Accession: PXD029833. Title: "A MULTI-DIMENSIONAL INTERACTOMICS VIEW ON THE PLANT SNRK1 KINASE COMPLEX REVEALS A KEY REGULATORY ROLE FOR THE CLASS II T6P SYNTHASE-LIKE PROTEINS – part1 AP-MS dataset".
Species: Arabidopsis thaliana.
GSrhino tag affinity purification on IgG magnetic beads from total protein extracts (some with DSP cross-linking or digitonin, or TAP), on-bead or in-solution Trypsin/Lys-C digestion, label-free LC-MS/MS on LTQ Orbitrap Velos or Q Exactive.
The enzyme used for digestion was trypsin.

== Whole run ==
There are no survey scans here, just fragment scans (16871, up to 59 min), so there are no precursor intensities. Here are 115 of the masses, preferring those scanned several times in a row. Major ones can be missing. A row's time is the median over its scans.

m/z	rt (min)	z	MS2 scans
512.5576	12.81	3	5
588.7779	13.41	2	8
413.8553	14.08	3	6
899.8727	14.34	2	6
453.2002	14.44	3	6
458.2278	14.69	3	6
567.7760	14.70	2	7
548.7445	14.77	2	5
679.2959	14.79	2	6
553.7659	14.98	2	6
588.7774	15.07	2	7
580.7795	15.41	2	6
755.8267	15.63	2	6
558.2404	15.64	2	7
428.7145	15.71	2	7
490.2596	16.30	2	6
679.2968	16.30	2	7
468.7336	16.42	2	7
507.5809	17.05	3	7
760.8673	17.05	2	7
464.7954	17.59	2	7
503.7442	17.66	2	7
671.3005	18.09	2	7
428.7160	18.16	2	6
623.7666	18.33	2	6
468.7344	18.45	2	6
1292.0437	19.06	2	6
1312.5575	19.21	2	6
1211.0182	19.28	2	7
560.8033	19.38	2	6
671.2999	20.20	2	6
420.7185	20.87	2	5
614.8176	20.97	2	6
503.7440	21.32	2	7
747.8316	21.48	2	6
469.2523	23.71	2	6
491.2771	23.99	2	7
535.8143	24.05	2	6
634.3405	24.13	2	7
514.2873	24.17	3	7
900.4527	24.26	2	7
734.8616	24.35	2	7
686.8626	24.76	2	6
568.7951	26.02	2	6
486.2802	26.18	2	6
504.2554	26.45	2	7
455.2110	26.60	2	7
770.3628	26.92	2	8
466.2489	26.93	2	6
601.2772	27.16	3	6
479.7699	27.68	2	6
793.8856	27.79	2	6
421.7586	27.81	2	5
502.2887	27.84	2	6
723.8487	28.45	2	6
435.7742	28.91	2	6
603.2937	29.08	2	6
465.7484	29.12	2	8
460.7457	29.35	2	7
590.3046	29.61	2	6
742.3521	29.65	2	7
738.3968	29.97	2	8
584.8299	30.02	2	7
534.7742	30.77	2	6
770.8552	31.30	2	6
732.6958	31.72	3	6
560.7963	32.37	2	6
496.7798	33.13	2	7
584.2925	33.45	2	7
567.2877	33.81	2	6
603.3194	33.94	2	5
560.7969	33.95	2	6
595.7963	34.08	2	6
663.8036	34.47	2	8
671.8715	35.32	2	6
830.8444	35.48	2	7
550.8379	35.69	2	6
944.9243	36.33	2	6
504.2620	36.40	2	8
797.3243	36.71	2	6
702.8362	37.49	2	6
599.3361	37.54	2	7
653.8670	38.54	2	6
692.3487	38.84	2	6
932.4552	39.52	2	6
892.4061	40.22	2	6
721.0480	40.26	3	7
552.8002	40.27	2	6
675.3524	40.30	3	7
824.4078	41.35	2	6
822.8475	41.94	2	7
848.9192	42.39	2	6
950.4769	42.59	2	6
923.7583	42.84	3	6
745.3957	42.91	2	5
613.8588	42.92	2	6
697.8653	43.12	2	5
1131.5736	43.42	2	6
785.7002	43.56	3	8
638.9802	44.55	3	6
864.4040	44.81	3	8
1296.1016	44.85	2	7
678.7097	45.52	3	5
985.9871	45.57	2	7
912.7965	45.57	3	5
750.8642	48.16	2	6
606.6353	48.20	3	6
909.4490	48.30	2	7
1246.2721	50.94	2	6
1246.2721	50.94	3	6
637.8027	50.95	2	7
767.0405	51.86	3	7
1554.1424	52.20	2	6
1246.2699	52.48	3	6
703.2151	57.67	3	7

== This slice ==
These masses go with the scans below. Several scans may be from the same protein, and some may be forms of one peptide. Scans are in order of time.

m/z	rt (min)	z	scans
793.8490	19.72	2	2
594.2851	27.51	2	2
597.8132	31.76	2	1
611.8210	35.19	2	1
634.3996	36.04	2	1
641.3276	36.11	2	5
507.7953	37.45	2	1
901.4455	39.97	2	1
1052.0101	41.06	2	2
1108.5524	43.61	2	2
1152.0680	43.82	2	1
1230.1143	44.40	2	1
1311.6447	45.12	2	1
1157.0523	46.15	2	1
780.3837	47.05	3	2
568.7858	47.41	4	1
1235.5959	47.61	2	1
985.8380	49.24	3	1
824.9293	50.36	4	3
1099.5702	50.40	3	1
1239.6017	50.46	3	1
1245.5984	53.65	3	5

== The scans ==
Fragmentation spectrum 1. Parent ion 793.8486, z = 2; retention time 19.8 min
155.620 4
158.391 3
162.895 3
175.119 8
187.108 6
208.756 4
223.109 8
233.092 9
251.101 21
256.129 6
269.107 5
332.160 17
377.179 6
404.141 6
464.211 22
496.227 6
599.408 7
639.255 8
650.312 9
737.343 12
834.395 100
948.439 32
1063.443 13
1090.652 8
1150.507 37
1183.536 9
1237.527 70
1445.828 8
Peptide: YSVSSDNPSSVSSDR
Est. probability: 99%
Annotation: 834.395 y8, 1237.527 y12, 1150.507 y11, 948.439 y9, 464.211 y4, 251.101 b2, 332.160 b3-H2O, 737.343 y7, 650.312 y6, 233.092 b2-H2O, 223.109 a2, 175.119 y1, 377.179 y3, 404.141 int SSDN, 187.108 int SV

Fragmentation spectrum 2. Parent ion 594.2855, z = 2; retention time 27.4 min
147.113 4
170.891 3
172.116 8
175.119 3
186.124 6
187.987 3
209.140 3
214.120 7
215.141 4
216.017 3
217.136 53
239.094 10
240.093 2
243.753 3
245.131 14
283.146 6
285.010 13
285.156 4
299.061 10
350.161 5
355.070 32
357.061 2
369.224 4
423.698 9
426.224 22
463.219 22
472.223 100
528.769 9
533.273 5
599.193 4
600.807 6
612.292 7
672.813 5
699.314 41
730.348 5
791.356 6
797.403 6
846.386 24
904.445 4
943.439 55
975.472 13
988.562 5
Peptide: MLPFSADHGGR
Est. probability: 99%
Annotation: 472.223 y9 2+, 943.439 y9, 217.136 a2, 699.314 y7, 846.386 y8, 426.224 y4, 463.219 y9-H2O 2+, 245.131 b2, 528.769 y10 2+, 423.698 y8 2+, 612.292 y6, 350.161 y7 2+, 175.119 y1

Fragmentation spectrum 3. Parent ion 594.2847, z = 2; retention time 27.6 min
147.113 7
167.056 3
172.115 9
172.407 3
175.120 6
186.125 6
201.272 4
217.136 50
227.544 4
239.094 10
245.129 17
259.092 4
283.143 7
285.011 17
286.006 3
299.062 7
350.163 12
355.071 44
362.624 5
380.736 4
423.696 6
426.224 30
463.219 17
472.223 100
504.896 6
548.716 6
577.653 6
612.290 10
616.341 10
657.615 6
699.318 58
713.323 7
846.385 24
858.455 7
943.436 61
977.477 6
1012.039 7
Same precursor as scan 2 and at about the same time. Shared peaks include that scan's y4, y6, y7, y7 2+, y8, y8 2+, y9 and y9 2+.
Peptide: MLPFSADHGGR
Est. probability: 99%
Annotation: 472.223 y9 2+, 943.436 y9, 699.318 y7, 217.136 a2, 426.224 y4, 846.385 y8, 463.219 y9-H2O 2+, 245.129 b2, 350.163 y7 2+, 612.290 y6, 175.120 y1, 423.696 y8 2+

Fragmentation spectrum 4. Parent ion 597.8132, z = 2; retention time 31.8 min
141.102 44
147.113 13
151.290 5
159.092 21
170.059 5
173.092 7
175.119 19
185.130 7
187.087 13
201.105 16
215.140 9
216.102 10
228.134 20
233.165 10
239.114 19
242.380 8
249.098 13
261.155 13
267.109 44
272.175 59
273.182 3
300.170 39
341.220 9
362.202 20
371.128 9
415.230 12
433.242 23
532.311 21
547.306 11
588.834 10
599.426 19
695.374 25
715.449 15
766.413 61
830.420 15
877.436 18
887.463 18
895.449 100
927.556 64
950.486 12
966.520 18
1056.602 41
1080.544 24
Peptide: LWEAYVATNK
Est. probability: 99%
Annotation: 895.449 y8, 766.413 y7, 272.175 a2, 300.170 b2, 695.374 y6, 433.242 y4, 532.311 y5, 159.092 imm(W), 362.202 y3, 877.436 y8-H2O, 261.155 y2, 147.113 y1, 415.230 y4-H2O, 173.092 int AT

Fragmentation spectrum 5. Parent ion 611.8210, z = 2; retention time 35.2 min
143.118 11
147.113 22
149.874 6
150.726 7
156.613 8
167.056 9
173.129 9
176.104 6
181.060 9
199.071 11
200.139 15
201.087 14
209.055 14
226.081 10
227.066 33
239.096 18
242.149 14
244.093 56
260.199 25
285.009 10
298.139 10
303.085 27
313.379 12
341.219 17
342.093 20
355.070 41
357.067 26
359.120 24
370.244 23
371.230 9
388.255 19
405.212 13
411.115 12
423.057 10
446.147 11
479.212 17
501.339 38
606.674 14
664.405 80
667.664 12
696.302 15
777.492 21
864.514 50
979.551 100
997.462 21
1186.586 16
Peptide: DQDSLYLQLK
Est. probability: 99%
Annotation: 979.551 y8, 664.405 y5, 244.093 b2, 864.514 y7, 501.339 y4, 227.066 b2-NH3, 260.199 y2, 359.120 b3, 370.244 y3-H2O, 147.113 y1, 777.492 y6, 342.093 b3-NH3, 388.255 y3, 479.212 int DSLY, 242.149 int LQ, 405.212 int YLQ, 446.147 b4, 226.081 b2-H2O, 371.230 y3-NH3

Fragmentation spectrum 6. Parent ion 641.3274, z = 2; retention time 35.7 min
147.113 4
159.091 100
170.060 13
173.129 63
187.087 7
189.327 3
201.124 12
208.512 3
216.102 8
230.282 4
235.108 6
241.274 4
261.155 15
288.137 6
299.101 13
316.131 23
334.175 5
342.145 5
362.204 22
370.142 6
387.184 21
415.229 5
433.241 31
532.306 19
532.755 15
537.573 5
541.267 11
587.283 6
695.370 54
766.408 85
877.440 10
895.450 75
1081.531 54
Relative to scan 4, the neutral mass is about 87.03 Da heavier. Recurring here: scan 4's y1, y2, y3, y4, y5, y6, y7 and y8.
Peptide: SLWEAYVATNK
Est. probability: 99%
Annotation: 159.091 imm(W), 766.408 y7, 895.450 y8, 173.129 a2, 695.370 y6, 1081.531 y9, 433.241 y4, 316.131 int WE, 362.204 y3, 532.306 y5, 532.755 y9-NH3 2+, 261.155 y2, 201.124 b2, 541.267 y9 2+, 877.440 y8-H2O, 587.283 b5, 235.108 int AY, 415.229 y4-H2O, 334.175 int AYV, 147.113 y1

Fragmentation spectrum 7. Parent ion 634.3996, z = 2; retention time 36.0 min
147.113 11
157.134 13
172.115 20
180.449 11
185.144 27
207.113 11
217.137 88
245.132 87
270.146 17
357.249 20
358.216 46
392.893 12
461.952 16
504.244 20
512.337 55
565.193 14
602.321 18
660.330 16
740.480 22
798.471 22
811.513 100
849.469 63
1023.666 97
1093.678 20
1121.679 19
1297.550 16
Peptide: MIIVANRLPLK
Est. probability: 99%
Annotation: 811.513 y7, 1023.666 y9, 217.137 a2, 245.132 b2, 512.337 y9 2+, 358.216 b3, 798.471 b7, 740.480 y6, 357.249 y3, 1121.679 b10, 147.113 y1

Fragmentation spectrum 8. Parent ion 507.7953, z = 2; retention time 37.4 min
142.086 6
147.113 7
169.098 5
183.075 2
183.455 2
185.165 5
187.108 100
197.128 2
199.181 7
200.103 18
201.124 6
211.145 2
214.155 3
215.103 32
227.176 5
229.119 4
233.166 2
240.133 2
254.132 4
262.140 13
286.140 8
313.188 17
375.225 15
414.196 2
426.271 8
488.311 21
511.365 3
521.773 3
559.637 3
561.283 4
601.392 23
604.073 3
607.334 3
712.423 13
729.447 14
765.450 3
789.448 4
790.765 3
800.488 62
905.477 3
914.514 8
Peptide: DVAQILLDK
Est. probability: 99%
Annotation: 187.108 a2, 800.488 y7, 215.103 b2, 601.392 y5, 488.311 y4, 200.103 int AQ, 313.188 int AQI, 375.225 y3, 729.447 y6, 712.423 y6-NH3, 262.140 y2, 286.140 b3, 426.271 int AQIL, 147.113 y1, 199.181 int IL-CO, 201.124 int LD-CO, 227.176 int IL, 229.119 int LD, 414.196 b4

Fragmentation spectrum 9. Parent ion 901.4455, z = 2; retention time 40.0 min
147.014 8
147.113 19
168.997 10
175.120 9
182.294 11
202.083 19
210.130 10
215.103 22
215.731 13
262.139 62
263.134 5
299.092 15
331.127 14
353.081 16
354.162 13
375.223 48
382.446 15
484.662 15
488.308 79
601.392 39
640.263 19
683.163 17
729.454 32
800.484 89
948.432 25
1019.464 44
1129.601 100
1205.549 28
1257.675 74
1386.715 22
Compared with scan 8, this peptide measures about 787.30 Da heavier. The peaks in common include scan 8's y1, y2, y3, y4, y5, y6 and y7.
Peptide: VDSNEQDDVAQILLDK
Est. probability: 99%
Annotation: 1129.601 y10, 800.484 y7, 488.308 y4, 1257.675 y11, 262.139 y2, 375.223 y3, 601.392 y5, 729.454 y6, 1386.715 y12, 215.103 b2, 147.113 y1, 202.083 int SN, 331.127 int SNE

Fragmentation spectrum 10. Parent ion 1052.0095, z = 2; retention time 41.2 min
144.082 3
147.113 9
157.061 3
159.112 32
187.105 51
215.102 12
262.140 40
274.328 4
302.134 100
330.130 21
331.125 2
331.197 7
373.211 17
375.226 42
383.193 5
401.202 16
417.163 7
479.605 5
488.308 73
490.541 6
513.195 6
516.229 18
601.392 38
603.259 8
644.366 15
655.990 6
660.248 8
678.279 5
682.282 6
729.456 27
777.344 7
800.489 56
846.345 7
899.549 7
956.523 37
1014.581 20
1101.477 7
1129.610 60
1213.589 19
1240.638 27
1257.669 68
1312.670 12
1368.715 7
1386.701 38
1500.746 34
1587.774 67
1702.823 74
Relative to scan 9, this peptide measures about 301.13 Da heavier. The peaks in common include scan 9's y3, y4, y5, y6, y7, y10, y11 and y12. Moved by the same mass: that scan's b2 to 516.229 (b5 here).
Peptide: SVDVDSNEQDDVAQILLDK
Est. probability: 99%
Annotation: 302.134 b3, 1702.823 y15, 488.308 y4, 1257.669 y11, 1587.774 y14, 1129.610 y10, 800.489 y7, 187.105 b2, 375.226 y3, 262.140 y2, 601.392 y5, 1386.701 y12, 1500.746 y13, 159.112 a2, 729.456 y6, 1240.638 y11-NH3, 330.130 int DVD, 1014.581 y9, 516.229 b5, 373.211 a4, 401.202 b4, 215.102 int VD, 147.113 y1, 603.259 b6, 899.549 y8, 846.345 b8, 417.163 int DVDS, 1368.715 y12-H2O, 383.193 b4-H2O, 331.125 int SNE

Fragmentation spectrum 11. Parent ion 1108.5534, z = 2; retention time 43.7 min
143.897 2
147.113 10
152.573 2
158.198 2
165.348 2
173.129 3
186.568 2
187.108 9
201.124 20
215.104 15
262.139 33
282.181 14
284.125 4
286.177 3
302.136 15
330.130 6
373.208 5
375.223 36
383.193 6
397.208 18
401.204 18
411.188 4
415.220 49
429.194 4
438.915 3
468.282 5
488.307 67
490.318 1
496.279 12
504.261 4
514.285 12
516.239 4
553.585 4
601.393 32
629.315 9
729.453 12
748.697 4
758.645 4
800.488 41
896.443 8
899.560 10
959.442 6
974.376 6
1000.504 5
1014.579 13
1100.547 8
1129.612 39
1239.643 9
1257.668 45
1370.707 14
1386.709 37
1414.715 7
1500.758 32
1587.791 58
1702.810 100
Relative to scan 10, the neutral mass is about 113.09 Da heavier. Shared peaks include scan 10's y8, y9, y10, y11, y12, y13, y14 and y15. Shifted by that mass: that scan's b3 to 415.220 (b4 here), b4 to 514.285 (b5 here), b5 to 629.315 (b6 here), b8 to 959.442 (b9 here).
Peptide: LSVDVDSNEQDDVAQILLDK
Est. probability: 99%
Annotation: 1702.810 y15, 488.307 y4, 1587.791 y14, 415.220 b4, 1257.668 y11, 800.488 y7, 1129.612 y10, 1386.709 y12, 375.223 y3, 262.139 y2, 601.393 y5, 1500.758 y13, 201.124 b2, 397.208 b4-H2O, 401.204 int SVDV, 215.104 int VD, 302.136 int SVD, 282.181 b3-H2O, 1014.579 y9, 496.279 b5-H2O, 729.453 y6, 514.285 b5, 147.113 y1, 899.560 y8, 629.315 b6, 187.108 int SV, 959.442 b9, 330.130 int DVD, 284.125 int SVD-H2O, 173.129 a2

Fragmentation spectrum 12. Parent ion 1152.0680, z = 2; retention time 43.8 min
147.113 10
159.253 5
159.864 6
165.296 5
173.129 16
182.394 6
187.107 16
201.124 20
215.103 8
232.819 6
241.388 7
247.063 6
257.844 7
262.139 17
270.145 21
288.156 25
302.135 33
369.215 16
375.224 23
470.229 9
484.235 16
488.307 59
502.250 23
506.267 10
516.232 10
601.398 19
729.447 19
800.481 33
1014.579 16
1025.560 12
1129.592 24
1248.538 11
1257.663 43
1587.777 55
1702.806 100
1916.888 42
Compared with scan 11, the neutral mass is about 87.03 Da heavier. The peaks in common include that scan's y5, y6, y7, y9, y10, y11, y14 and y15. Moved by the same mass: that scan's b2 to 288.156 (b3 here), b4 to 502.250 (b5 here).
Peptide: SLSVDVDSNEQDDVAQILLDK
Est. probability: 99%
Annotation: 1702.806 y15, 488.307 y4, 1587.777 y14, 1257.663 y11, 1916.888 y17, 800.481 y7, 302.135 int SVD, 288.156 b3, 1129.592 y10, 375.224 y3, 502.250 b5, 270.145 b3-H2O, 201.124 b2, 729.447 y6, 601.398 y5, 262.139 y2, 173.129 a2, 484.235 b5-H2O, 187.107 int SV, 1014.579 y9, 369.215 b4-H2O, 147.113 y1, 215.103 int VD

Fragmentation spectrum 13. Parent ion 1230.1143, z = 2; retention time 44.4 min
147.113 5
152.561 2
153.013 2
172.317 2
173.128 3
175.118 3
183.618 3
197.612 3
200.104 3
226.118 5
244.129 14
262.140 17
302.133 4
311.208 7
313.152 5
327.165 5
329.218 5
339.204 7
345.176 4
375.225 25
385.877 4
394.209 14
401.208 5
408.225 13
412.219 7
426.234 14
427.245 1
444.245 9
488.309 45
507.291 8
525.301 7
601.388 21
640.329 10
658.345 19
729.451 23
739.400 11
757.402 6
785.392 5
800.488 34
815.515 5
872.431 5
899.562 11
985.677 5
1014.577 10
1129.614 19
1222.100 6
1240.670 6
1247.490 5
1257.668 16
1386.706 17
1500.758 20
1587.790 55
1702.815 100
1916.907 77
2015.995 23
Relative to scan 12, the neutral mass is about 156.09 Da heavier. Recurring here: that scan's y6, y7, y9, y10, y11, y14, y15 and y17. Moved by the same mass: scan 12's b3 to 444.245 (b5 here), b5 to 658.345 (b7 here).
Peptide: VGSLSVDVDSNEQDDVAQILLDK
Est. probability: 99%
Annotation: 1702.815 y15, 1916.907 y17, 1587.790 y14, 488.309 y4, 800.488 y7, 375.225 y3, 729.451 y6, 2015.995 y18, 601.388 y5, 1500.758 y13, 1129.614 y10, 658.345 b7, 262.140 y2, 1386.706 y12, 1257.668 y11, 426.234 b5-H2O, 244.129 b3, 899.562 y8, 739.400 b8-H2O, 1014.577 y9, 640.329 b7-H2O, 444.245 b5, 339.204 b4-H2O, 525.301 b6-H2O, 757.402 b8, 147.113 y1, 872.431 b9, 226.118 b3-H2O, 785.392 y14-H2O 2+, 302.133 int SVD, 345.176 int GSLS, 200.104 int AQ

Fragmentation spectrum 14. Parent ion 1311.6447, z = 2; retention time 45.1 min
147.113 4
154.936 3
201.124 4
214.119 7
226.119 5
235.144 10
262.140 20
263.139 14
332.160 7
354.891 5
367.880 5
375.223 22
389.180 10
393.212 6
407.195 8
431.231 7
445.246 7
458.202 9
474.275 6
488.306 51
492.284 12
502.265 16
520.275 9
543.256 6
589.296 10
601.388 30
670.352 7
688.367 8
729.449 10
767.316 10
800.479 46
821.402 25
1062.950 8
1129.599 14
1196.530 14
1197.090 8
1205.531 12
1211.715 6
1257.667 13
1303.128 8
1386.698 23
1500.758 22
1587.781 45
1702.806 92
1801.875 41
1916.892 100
Compared with scan 13, this peptide measures about 163.06 Da heavier. Shared peaks include scan 13's y7, y10, y11, y12, y13, y14, y15 and y17. Shifted by that mass: that scan's b3 to 407.195 (b4 here), b7 to 821.402 (b8 here).
Peptide: YVGSLSVDVDSNEQDDVAQILLDK
Est. probability: 99%
Annotation: 1916.892 y17, 1702.806 y15, 488.306 y4, 800.479 y7, 1587.781 y14, 1801.875 y16, 601.388 y5, 821.402 b8, 1386.698 y12, 375.223 y3, 1500.758 y13, 262.140 y2, 502.265 b5-H2O, 263.139 b2, 1129.599 y10, 1257.667 y11, 492.284 a5, 389.180 b4-H2O, 729.449 y6, 589.296 b6-H2O, 235.144 a2, 520.275 b5, 688.367 b7-H2O, 1303.128 precursor-NH3 2+, 407.195 b4, 147.113 y1, 201.124 int SL

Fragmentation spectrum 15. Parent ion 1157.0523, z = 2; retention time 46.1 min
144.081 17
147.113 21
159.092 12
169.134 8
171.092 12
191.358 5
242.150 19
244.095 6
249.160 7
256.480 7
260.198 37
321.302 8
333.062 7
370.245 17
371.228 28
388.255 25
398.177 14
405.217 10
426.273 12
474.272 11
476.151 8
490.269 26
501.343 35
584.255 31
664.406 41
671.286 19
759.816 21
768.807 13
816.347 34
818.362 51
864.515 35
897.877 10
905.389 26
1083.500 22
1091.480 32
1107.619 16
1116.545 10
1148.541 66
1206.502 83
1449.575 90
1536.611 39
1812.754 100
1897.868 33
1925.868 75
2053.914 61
Against scan 5, the neutral mass is about 1090.46 Da heavier. The peaks in common include scan 5's y1, y2, y3, y4, y5 and y7. Shifted by that mass: scan 5's b3 to 1449.575 (b12 here), b4 to 1536.611 (b13 here).
Peptide: RN(-17.03)GSWSFSWDQDSLYLQLK
Est. probability: 70%
Annotation: 1812.754 b15, 1449.575 b12, 1206.502 b10, 1925.868 b16, 1148.541 precursor-NH3 2+, 2053.914 b17, 818.362 b7, 664.406 y5, 1536.611 b13, 260.198 y2, 501.343 y4, 864.515 y7, 816.347 b14-H2O 2+, 1091.480 b9, 584.255 b5, 371.228 y3-NH3, 905.389 b8, 388.255 y3, 759.816 b13-H2O 2+, 147.113 y1, 671.286 b6, 242.150 int LQ, 370.245 y3-H2O, 1107.619 y9, 398.177 b4, 768.807 b13 2+, 159.092 imm(W), 897.877 b15-H2O 2+

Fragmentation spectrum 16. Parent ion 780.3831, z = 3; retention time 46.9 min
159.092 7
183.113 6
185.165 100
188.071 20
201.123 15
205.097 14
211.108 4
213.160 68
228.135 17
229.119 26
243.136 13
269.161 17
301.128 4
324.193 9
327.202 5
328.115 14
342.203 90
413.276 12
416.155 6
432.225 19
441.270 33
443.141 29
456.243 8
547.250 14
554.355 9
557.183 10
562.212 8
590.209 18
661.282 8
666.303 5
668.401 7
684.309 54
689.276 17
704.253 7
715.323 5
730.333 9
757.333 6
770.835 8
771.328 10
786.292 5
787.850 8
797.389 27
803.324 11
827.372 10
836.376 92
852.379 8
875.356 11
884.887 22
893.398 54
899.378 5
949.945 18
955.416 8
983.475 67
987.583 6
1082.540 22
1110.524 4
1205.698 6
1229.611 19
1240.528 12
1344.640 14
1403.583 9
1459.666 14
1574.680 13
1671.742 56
Peptide: VIEVINPDDDFVWIHDYHL
Est. probability: 99%
Annotation: 185.165 a2, 836.376 y13 2+, 342.203 b3, 213.160 b2, 983.475 y7, 1671.742 y13, 893.398 y14 2+, 684.309 y5, 441.270 b4, 443.141 int PDDD, 797.389 y6, 229.119 int EV, 884.887 y14-NH3 2+, 1082.540 y8, 1229.611 y9, 432.225 y3, 590.209 int PDDDF, 949.945 y15 2+, 689.276 int PDDDFV, 269.161 y2, 228.135 int IN, 201.123 int EV-CO, 328.115 int PDD, 547.250 y4, 1344.640 y10, 1459.666 y11, 1574.680 y12, 243.136 int IE, 413.276 a4, 827.372 y13-H2O 2+, 554.355 b5, 324.193 b3-H2O, 730.333 y11 2+, 787.850 y12 2+, 456.243 int EVIN, 159.092 imm(W), 668.401 b6, 416.155 int HDY, 327.202 int VIN, 666.303 y5-H2O, 1110.524 b10, 211.108 int EV-H2O, 301.128 int YH

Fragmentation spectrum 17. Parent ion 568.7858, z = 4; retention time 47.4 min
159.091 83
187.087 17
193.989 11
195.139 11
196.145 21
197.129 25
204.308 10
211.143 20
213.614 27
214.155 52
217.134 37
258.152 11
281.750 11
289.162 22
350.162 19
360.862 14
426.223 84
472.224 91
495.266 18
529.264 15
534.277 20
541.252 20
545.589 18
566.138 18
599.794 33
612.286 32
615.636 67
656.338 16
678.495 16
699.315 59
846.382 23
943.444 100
Against scan 2, this peptide measures about 1084.56 Da heavier. Shared peaks include that scan's y4, y6, y7, y7 2+, y8, y9 and y9 2+.
Peptide: QIWPLFHYMLPFSADHGGR
Est. probability: 99%
Annotation: 943.444 y9, 472.224 y9 2+, 426.223 y4, 159.091 imm(W), 615.636 y16 3+, 699.315 y7, 214.155 a2, 599.794 b9-H2O 2+, 612.286 y6, 213.614 y4 2+, 846.382 y8, 289.162 y3, 211.143 int PL, 541.252 y5, 534.277 b8-H2O 2+, 350.162 y7 2+, 545.589 y14 3+, 656.338 b10-H2O 2+

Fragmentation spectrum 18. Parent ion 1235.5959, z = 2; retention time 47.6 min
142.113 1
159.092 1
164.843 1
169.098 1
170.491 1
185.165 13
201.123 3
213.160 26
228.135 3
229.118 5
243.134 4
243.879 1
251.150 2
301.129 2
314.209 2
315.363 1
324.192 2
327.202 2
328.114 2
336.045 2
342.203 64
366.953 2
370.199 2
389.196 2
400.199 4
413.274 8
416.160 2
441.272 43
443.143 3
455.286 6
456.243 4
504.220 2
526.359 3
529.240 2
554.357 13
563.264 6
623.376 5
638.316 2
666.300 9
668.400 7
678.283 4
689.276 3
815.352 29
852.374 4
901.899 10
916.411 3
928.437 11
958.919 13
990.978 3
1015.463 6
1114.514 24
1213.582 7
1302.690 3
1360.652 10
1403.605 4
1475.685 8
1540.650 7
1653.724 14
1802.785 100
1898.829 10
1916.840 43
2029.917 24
Against scan 16, the neutral mass is about 131.05 Da heavier. Shared peaks include that scan's b2, b3, b4, b5 and b6. Shifted by that mass: scan 16's y3 to 563.264 (y4 here), y5 to 815.352 (y6 here), y6 to 928.437 (y7 here), y7 to 1114.514 (y8 here), y8 to 1213.582 (y9 here).
Peptide: VIEVINPDDDFVWIHDYHLM
Est. probability: 99%
Annotation: 1802.785 y14, 342.203 b3, 1916.840 y15, 441.272 b4, 815.352 y6, 213.160 b2, 2029.917 y16, 1114.514 y8, 185.165 a2, 958.919 y15 2+, 554.357 b5, 928.437 y7, 1360.652 y10, 901.899 y14 2+, 1898.829 y15-H2O, 413.274 a4, 1475.685 y11, 1213.582 y9, 668.400 b6, 455.286 int IEVI, 563.264 y4, 1015.463 y16 2+, 229.118 int EV, 243.134 int IE, 456.243 int EVIN, 400.199 y3, 689.276 int PDDDFV, 443.143 int PDDD, 228.135 int IN, 526.359 a5, 201.123 int EV-CO, 251.150 int IH, 324.192 b3-H2O, 529.240 int IHDY, 416.160 int HDY, 328.114 int PDD, 314.209 a3, 301.129 int YH, 327.202 int VIN, 159.092 imm(W)

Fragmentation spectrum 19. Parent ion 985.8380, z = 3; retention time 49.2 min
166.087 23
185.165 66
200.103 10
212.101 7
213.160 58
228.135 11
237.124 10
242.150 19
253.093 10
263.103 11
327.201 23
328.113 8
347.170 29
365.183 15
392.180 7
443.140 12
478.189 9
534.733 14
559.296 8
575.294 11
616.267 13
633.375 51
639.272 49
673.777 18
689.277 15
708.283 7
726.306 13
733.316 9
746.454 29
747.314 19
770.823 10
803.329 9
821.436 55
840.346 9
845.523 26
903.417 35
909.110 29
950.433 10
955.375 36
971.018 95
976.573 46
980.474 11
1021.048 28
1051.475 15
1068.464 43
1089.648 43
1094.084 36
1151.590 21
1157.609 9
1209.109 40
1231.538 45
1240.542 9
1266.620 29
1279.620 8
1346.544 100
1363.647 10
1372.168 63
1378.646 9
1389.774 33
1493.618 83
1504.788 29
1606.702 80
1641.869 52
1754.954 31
Peptide: VINPDDDFVWIHDYHLMVLPTFLR
Est. probability: 99%
Annotation: 971.018 y15 2+, 185.165 a2, 1372.168 y22 2+, 213.160 b2, 821.436 y13 2+, 1641.869 y13, 633.375 y5, 976.573 y8, 1089.648 y9, 1209.109 y19 2+, 1094.084 y17 2+, 1389.774 y11, 1754.954 y14, 1504.788 y12, 746.454 y6, 1266.620 y20 2+, 845.523 y7, 327.201 b3, 1151.590 y18 2+, 689.277 int PDDDFV, 443.140 int PDDD, 263.103 int DF, 228.135 int IN, 253.093 int HD, 1363.647 y22-NH3 2+, 328.113 int PDD, 212.101 int NP

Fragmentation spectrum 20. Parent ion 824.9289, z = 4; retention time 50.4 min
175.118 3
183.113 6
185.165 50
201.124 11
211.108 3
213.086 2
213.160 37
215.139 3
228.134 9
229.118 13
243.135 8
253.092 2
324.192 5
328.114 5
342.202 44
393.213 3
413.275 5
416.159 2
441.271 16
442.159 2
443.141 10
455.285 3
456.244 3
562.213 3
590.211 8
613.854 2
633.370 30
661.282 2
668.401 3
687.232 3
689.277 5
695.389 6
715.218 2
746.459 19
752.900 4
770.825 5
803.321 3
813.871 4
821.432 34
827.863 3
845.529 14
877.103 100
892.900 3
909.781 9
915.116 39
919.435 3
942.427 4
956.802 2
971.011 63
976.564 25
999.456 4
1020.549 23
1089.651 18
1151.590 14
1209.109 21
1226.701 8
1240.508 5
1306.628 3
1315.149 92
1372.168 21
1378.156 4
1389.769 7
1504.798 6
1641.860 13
Relative to scan 19, the neutral mass is about 341.19 Da heavier. The peaks in common include scan 19's y11, y12, y13, y13 2+, y15 2+, y18 2+, y19 2+ and y22 2+. Shifted by that mass: that scan's b3 to 668.401 (b6 here).
Peptide: VIEVINPDDDFVWIHDYHLMVLPTFLR
Est. probability: 99%
Annotation: 877.103 y21 3+, 1315.149 y21 2+, 971.011 y15 2+, 185.165 a2, 342.202 b3, 915.116 y22 3+, 213.160 b2, 821.432 y13 2+, 633.370 y5, 976.564 y8, 1020.549 y16 2+, 1209.109 y19 2+, 1372.168 y22 2+, 746.459 y6, 1089.651 y9, 441.271 b4, 845.529 y7, 1151.590 y18 2+, 1641.860 y13, 229.118 int EV, 201.124 int EV-CO, 443.141 int PDDD, 228.134 int IN, 1226.701 y10, 243.135 int IE, 590.211 int PDDDF, 1389.769 y11, 1504.798 y12, 695.389 y11 2+, 413.275 a4, 328.114 int PDD, 689.277 int PDDDFV, 324.192 b3-H2O, 752.900 y12 2+, 175.118 y1, 455.285 int IEVI, 211.108 int EV-H2O, 1306.628 y21-NH3 2+, 215.139 int IE-CO, 456.244 int EVIN, 668.401 b6, 613.854 y10 2+, 416.159 int HDY, 253.092 int HD, 442.159 int NPDD, 213.086 int PD

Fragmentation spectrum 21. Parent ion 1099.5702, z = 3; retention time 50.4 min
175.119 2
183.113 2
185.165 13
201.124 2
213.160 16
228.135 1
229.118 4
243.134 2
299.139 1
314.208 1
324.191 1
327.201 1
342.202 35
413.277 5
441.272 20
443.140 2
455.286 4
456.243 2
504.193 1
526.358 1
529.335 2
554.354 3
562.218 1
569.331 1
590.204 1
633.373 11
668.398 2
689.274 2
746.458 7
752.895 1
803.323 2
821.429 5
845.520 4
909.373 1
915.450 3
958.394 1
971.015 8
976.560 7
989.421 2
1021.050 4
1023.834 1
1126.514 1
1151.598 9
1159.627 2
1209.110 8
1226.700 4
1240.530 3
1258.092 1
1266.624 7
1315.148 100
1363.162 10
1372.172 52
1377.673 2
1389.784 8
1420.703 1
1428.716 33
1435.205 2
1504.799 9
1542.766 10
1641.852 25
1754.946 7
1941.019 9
Same neutral mass as scan 20, in a different charge state and at about the same time. Recurring here: scan 20's y12, y13, y13 2+, y15 2+, y18 2+, y19 2+, y21 2+ and y22 2+.
Peptide: VIEVINPDDDFVWIHDYHLMVLPTFLR
Est. probability: 99%
Annotation: 1315.148 y21 2+, 1372.172 y22 2+, 342.202 b3, 1428.716 y23 2+, 1641.852 y13, 441.272 b4, 213.160 b2, 185.165 a2, 633.373 y5, 1363.162 y22-H2O 2+, 1941.019 y15, 1504.799 y12, 1151.598 y18 2+, 1389.784 y11, 1209.110 y19 2+, 971.015 y15 2+, 1754.946 y14, 1266.624 y20 2+, 976.560 y8, 746.458 y6, 821.429 y13 2+, 413.277 a4, 229.118 int EV, 1226.700 y10, 845.520 y7, 455.286 int IEVI, 554.354 b5, 668.398 b6, 201.124 int EV-CO, 243.134 int IE, 175.119 y1, 443.140 int PDDD, 456.243 int EVIN, 689.274 int PDDDFV, 228.135 int IN, 327.201 int VIN, 324.191 b3-H2O, 526.358 a5, 314.208 a3

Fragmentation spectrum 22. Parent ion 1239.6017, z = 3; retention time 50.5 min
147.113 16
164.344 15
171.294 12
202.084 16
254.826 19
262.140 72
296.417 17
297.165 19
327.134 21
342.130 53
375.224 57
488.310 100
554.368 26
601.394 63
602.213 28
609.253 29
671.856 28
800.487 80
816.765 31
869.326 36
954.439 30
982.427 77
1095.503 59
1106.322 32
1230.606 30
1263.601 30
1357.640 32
Peptide: D(-18.01)GLPEDMEILYVGSLSVDVDSNEQDDVAQILLDK
Est. probability: 15%
Other candidates: DGLPED(-18.01)MEILYVGSLSVDVDSNEQDDVAQILLDK - 15%; DGLPE(-18.01)DMEILYVGSLSVDVDSNEQDDVAQILLDK - 5%
Annotation (best match): 488.310 y4, 800.487 y7, 982.427 b9, 262.140 y2, 601.394 y5, 1095.503 b10, 375.224 y3, 342.130 int PED, 1357.640 b12, 609.253 b6, 602.213 int PEDME, 202.084 int SN, 147.113 y1

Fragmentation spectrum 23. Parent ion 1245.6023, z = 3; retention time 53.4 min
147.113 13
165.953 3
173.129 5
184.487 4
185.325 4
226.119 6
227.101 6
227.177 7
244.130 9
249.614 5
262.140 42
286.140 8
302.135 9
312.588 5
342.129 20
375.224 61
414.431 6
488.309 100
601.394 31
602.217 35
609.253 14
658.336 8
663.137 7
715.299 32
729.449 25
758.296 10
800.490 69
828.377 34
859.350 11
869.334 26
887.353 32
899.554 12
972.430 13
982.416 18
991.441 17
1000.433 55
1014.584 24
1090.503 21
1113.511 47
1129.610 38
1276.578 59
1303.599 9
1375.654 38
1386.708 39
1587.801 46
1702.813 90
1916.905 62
Against scan 14, the neutral mass is about 1112.51 Da heavier. Recurring here: that scan's y5, y6, y7, y10, y12, y14, y15 and y17. Shifted by that mass: that scan's b2 to 1375.654 (b12 here).
Peptide: DGLPEDMEILYVGSLSVDVDSNEQDDVAQILLDK
Est. probability: 99%
Annotation: 488.309 y4, 1702.813 y15, 800.490 y7, 1916.905 y17, 375.224 y3, 1276.578 b11, 1000.433 b9, 1113.511 b10, 1587.801 y14, 262.140 y2, 1386.708 y12, 1129.610 y10, 1375.654 b12, 602.217 int PEDME, 887.353 b8, 715.299 int PEDMEI, 601.394 y5, 869.334 b8-H2O, 729.449 y6, 1014.584 y9, 342.129 int PED, 982.416 b9-H2O, 609.253 b6-H2O, 147.113 y1, 972.430 a9, 899.554 y8, 859.350 a8, 758.296 b7, 302.135 int SVD, 244.130 y2-H2O, 286.140 b3, 227.177 int IL, 227.101 int PE

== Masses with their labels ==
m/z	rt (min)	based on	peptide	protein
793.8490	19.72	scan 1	YSVSSDNPSSVSSDR	TPS7
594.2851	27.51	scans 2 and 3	MLPFSADHGGR	TPS7
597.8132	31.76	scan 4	LWEAYVATNK	TPS7
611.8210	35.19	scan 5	DQDSLYLQLK	TPS7
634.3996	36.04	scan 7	MIIVANRLPLK	TPS7
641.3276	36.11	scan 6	SLWEAYVATNK	TPS7
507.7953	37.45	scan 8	DVAQILLDK	TPS7
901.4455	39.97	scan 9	VDSNEQDDVAQILLDK	TPS7
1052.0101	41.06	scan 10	SVDVDSNEQDDVAQILLDK	TPS7
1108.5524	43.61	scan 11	LSVDVDSNEQDDVAQILLDK	TPS7
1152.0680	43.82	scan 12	SLSVDVDSNEQDDVAQILLDK	TPS7
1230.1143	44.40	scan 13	VGSLSVDVDSNEQDDVAQILLDK	TPS7
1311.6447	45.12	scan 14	YVGSLSVDVDSNEQDDVAQILLDK	TPS7
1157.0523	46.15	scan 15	RN(-17.03)GSWSFSWDQDSLYLQLK (uncertain)	TPS7, if the peptide is right
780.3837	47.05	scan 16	VIEVINPDDDFVWIHDYHL	TPS7
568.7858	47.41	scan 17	QIWPLFHYMLPFSADHGGR	TPS7
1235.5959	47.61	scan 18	VIEVINPDDDFVWIHDYHLM	TPS7
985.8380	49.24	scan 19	VINPDDDFVWIHDYHLMVLPTFLR	TPS7
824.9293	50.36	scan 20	VIEVINPDDDFVWIHDYHLMVLPTFLR	TPS7
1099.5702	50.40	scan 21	VIEVINPDDDFVWIHDYHLMVLPTFLR	TPS7
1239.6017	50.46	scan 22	D(-18.01)GLPEDMEILYVGSLSVDVDSNEQDDVAQILLDK (only a guess)	TPS7, if the peptide is right
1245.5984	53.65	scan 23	DGLPEDMEILYVGSLSVDVDSNEQDDVAQILLDK	TPS7

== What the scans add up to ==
- Scans 1, 2, 3, 4, 5, 6, 7, 8, 9, 10, 11, 12, 13, 14, 16, 17, 18, 19, 20, 21 and 23: 19 peptides of Probable alpha,alpha-trehalose-phosphate synthase [UDP-forming] 7 (TPS7, Q9LMI0). These scans cover residues 46-71, 84-127, 151-169, 173-183 and 189-215 of its 851 residues. Scans 15 and 22 may belong here too.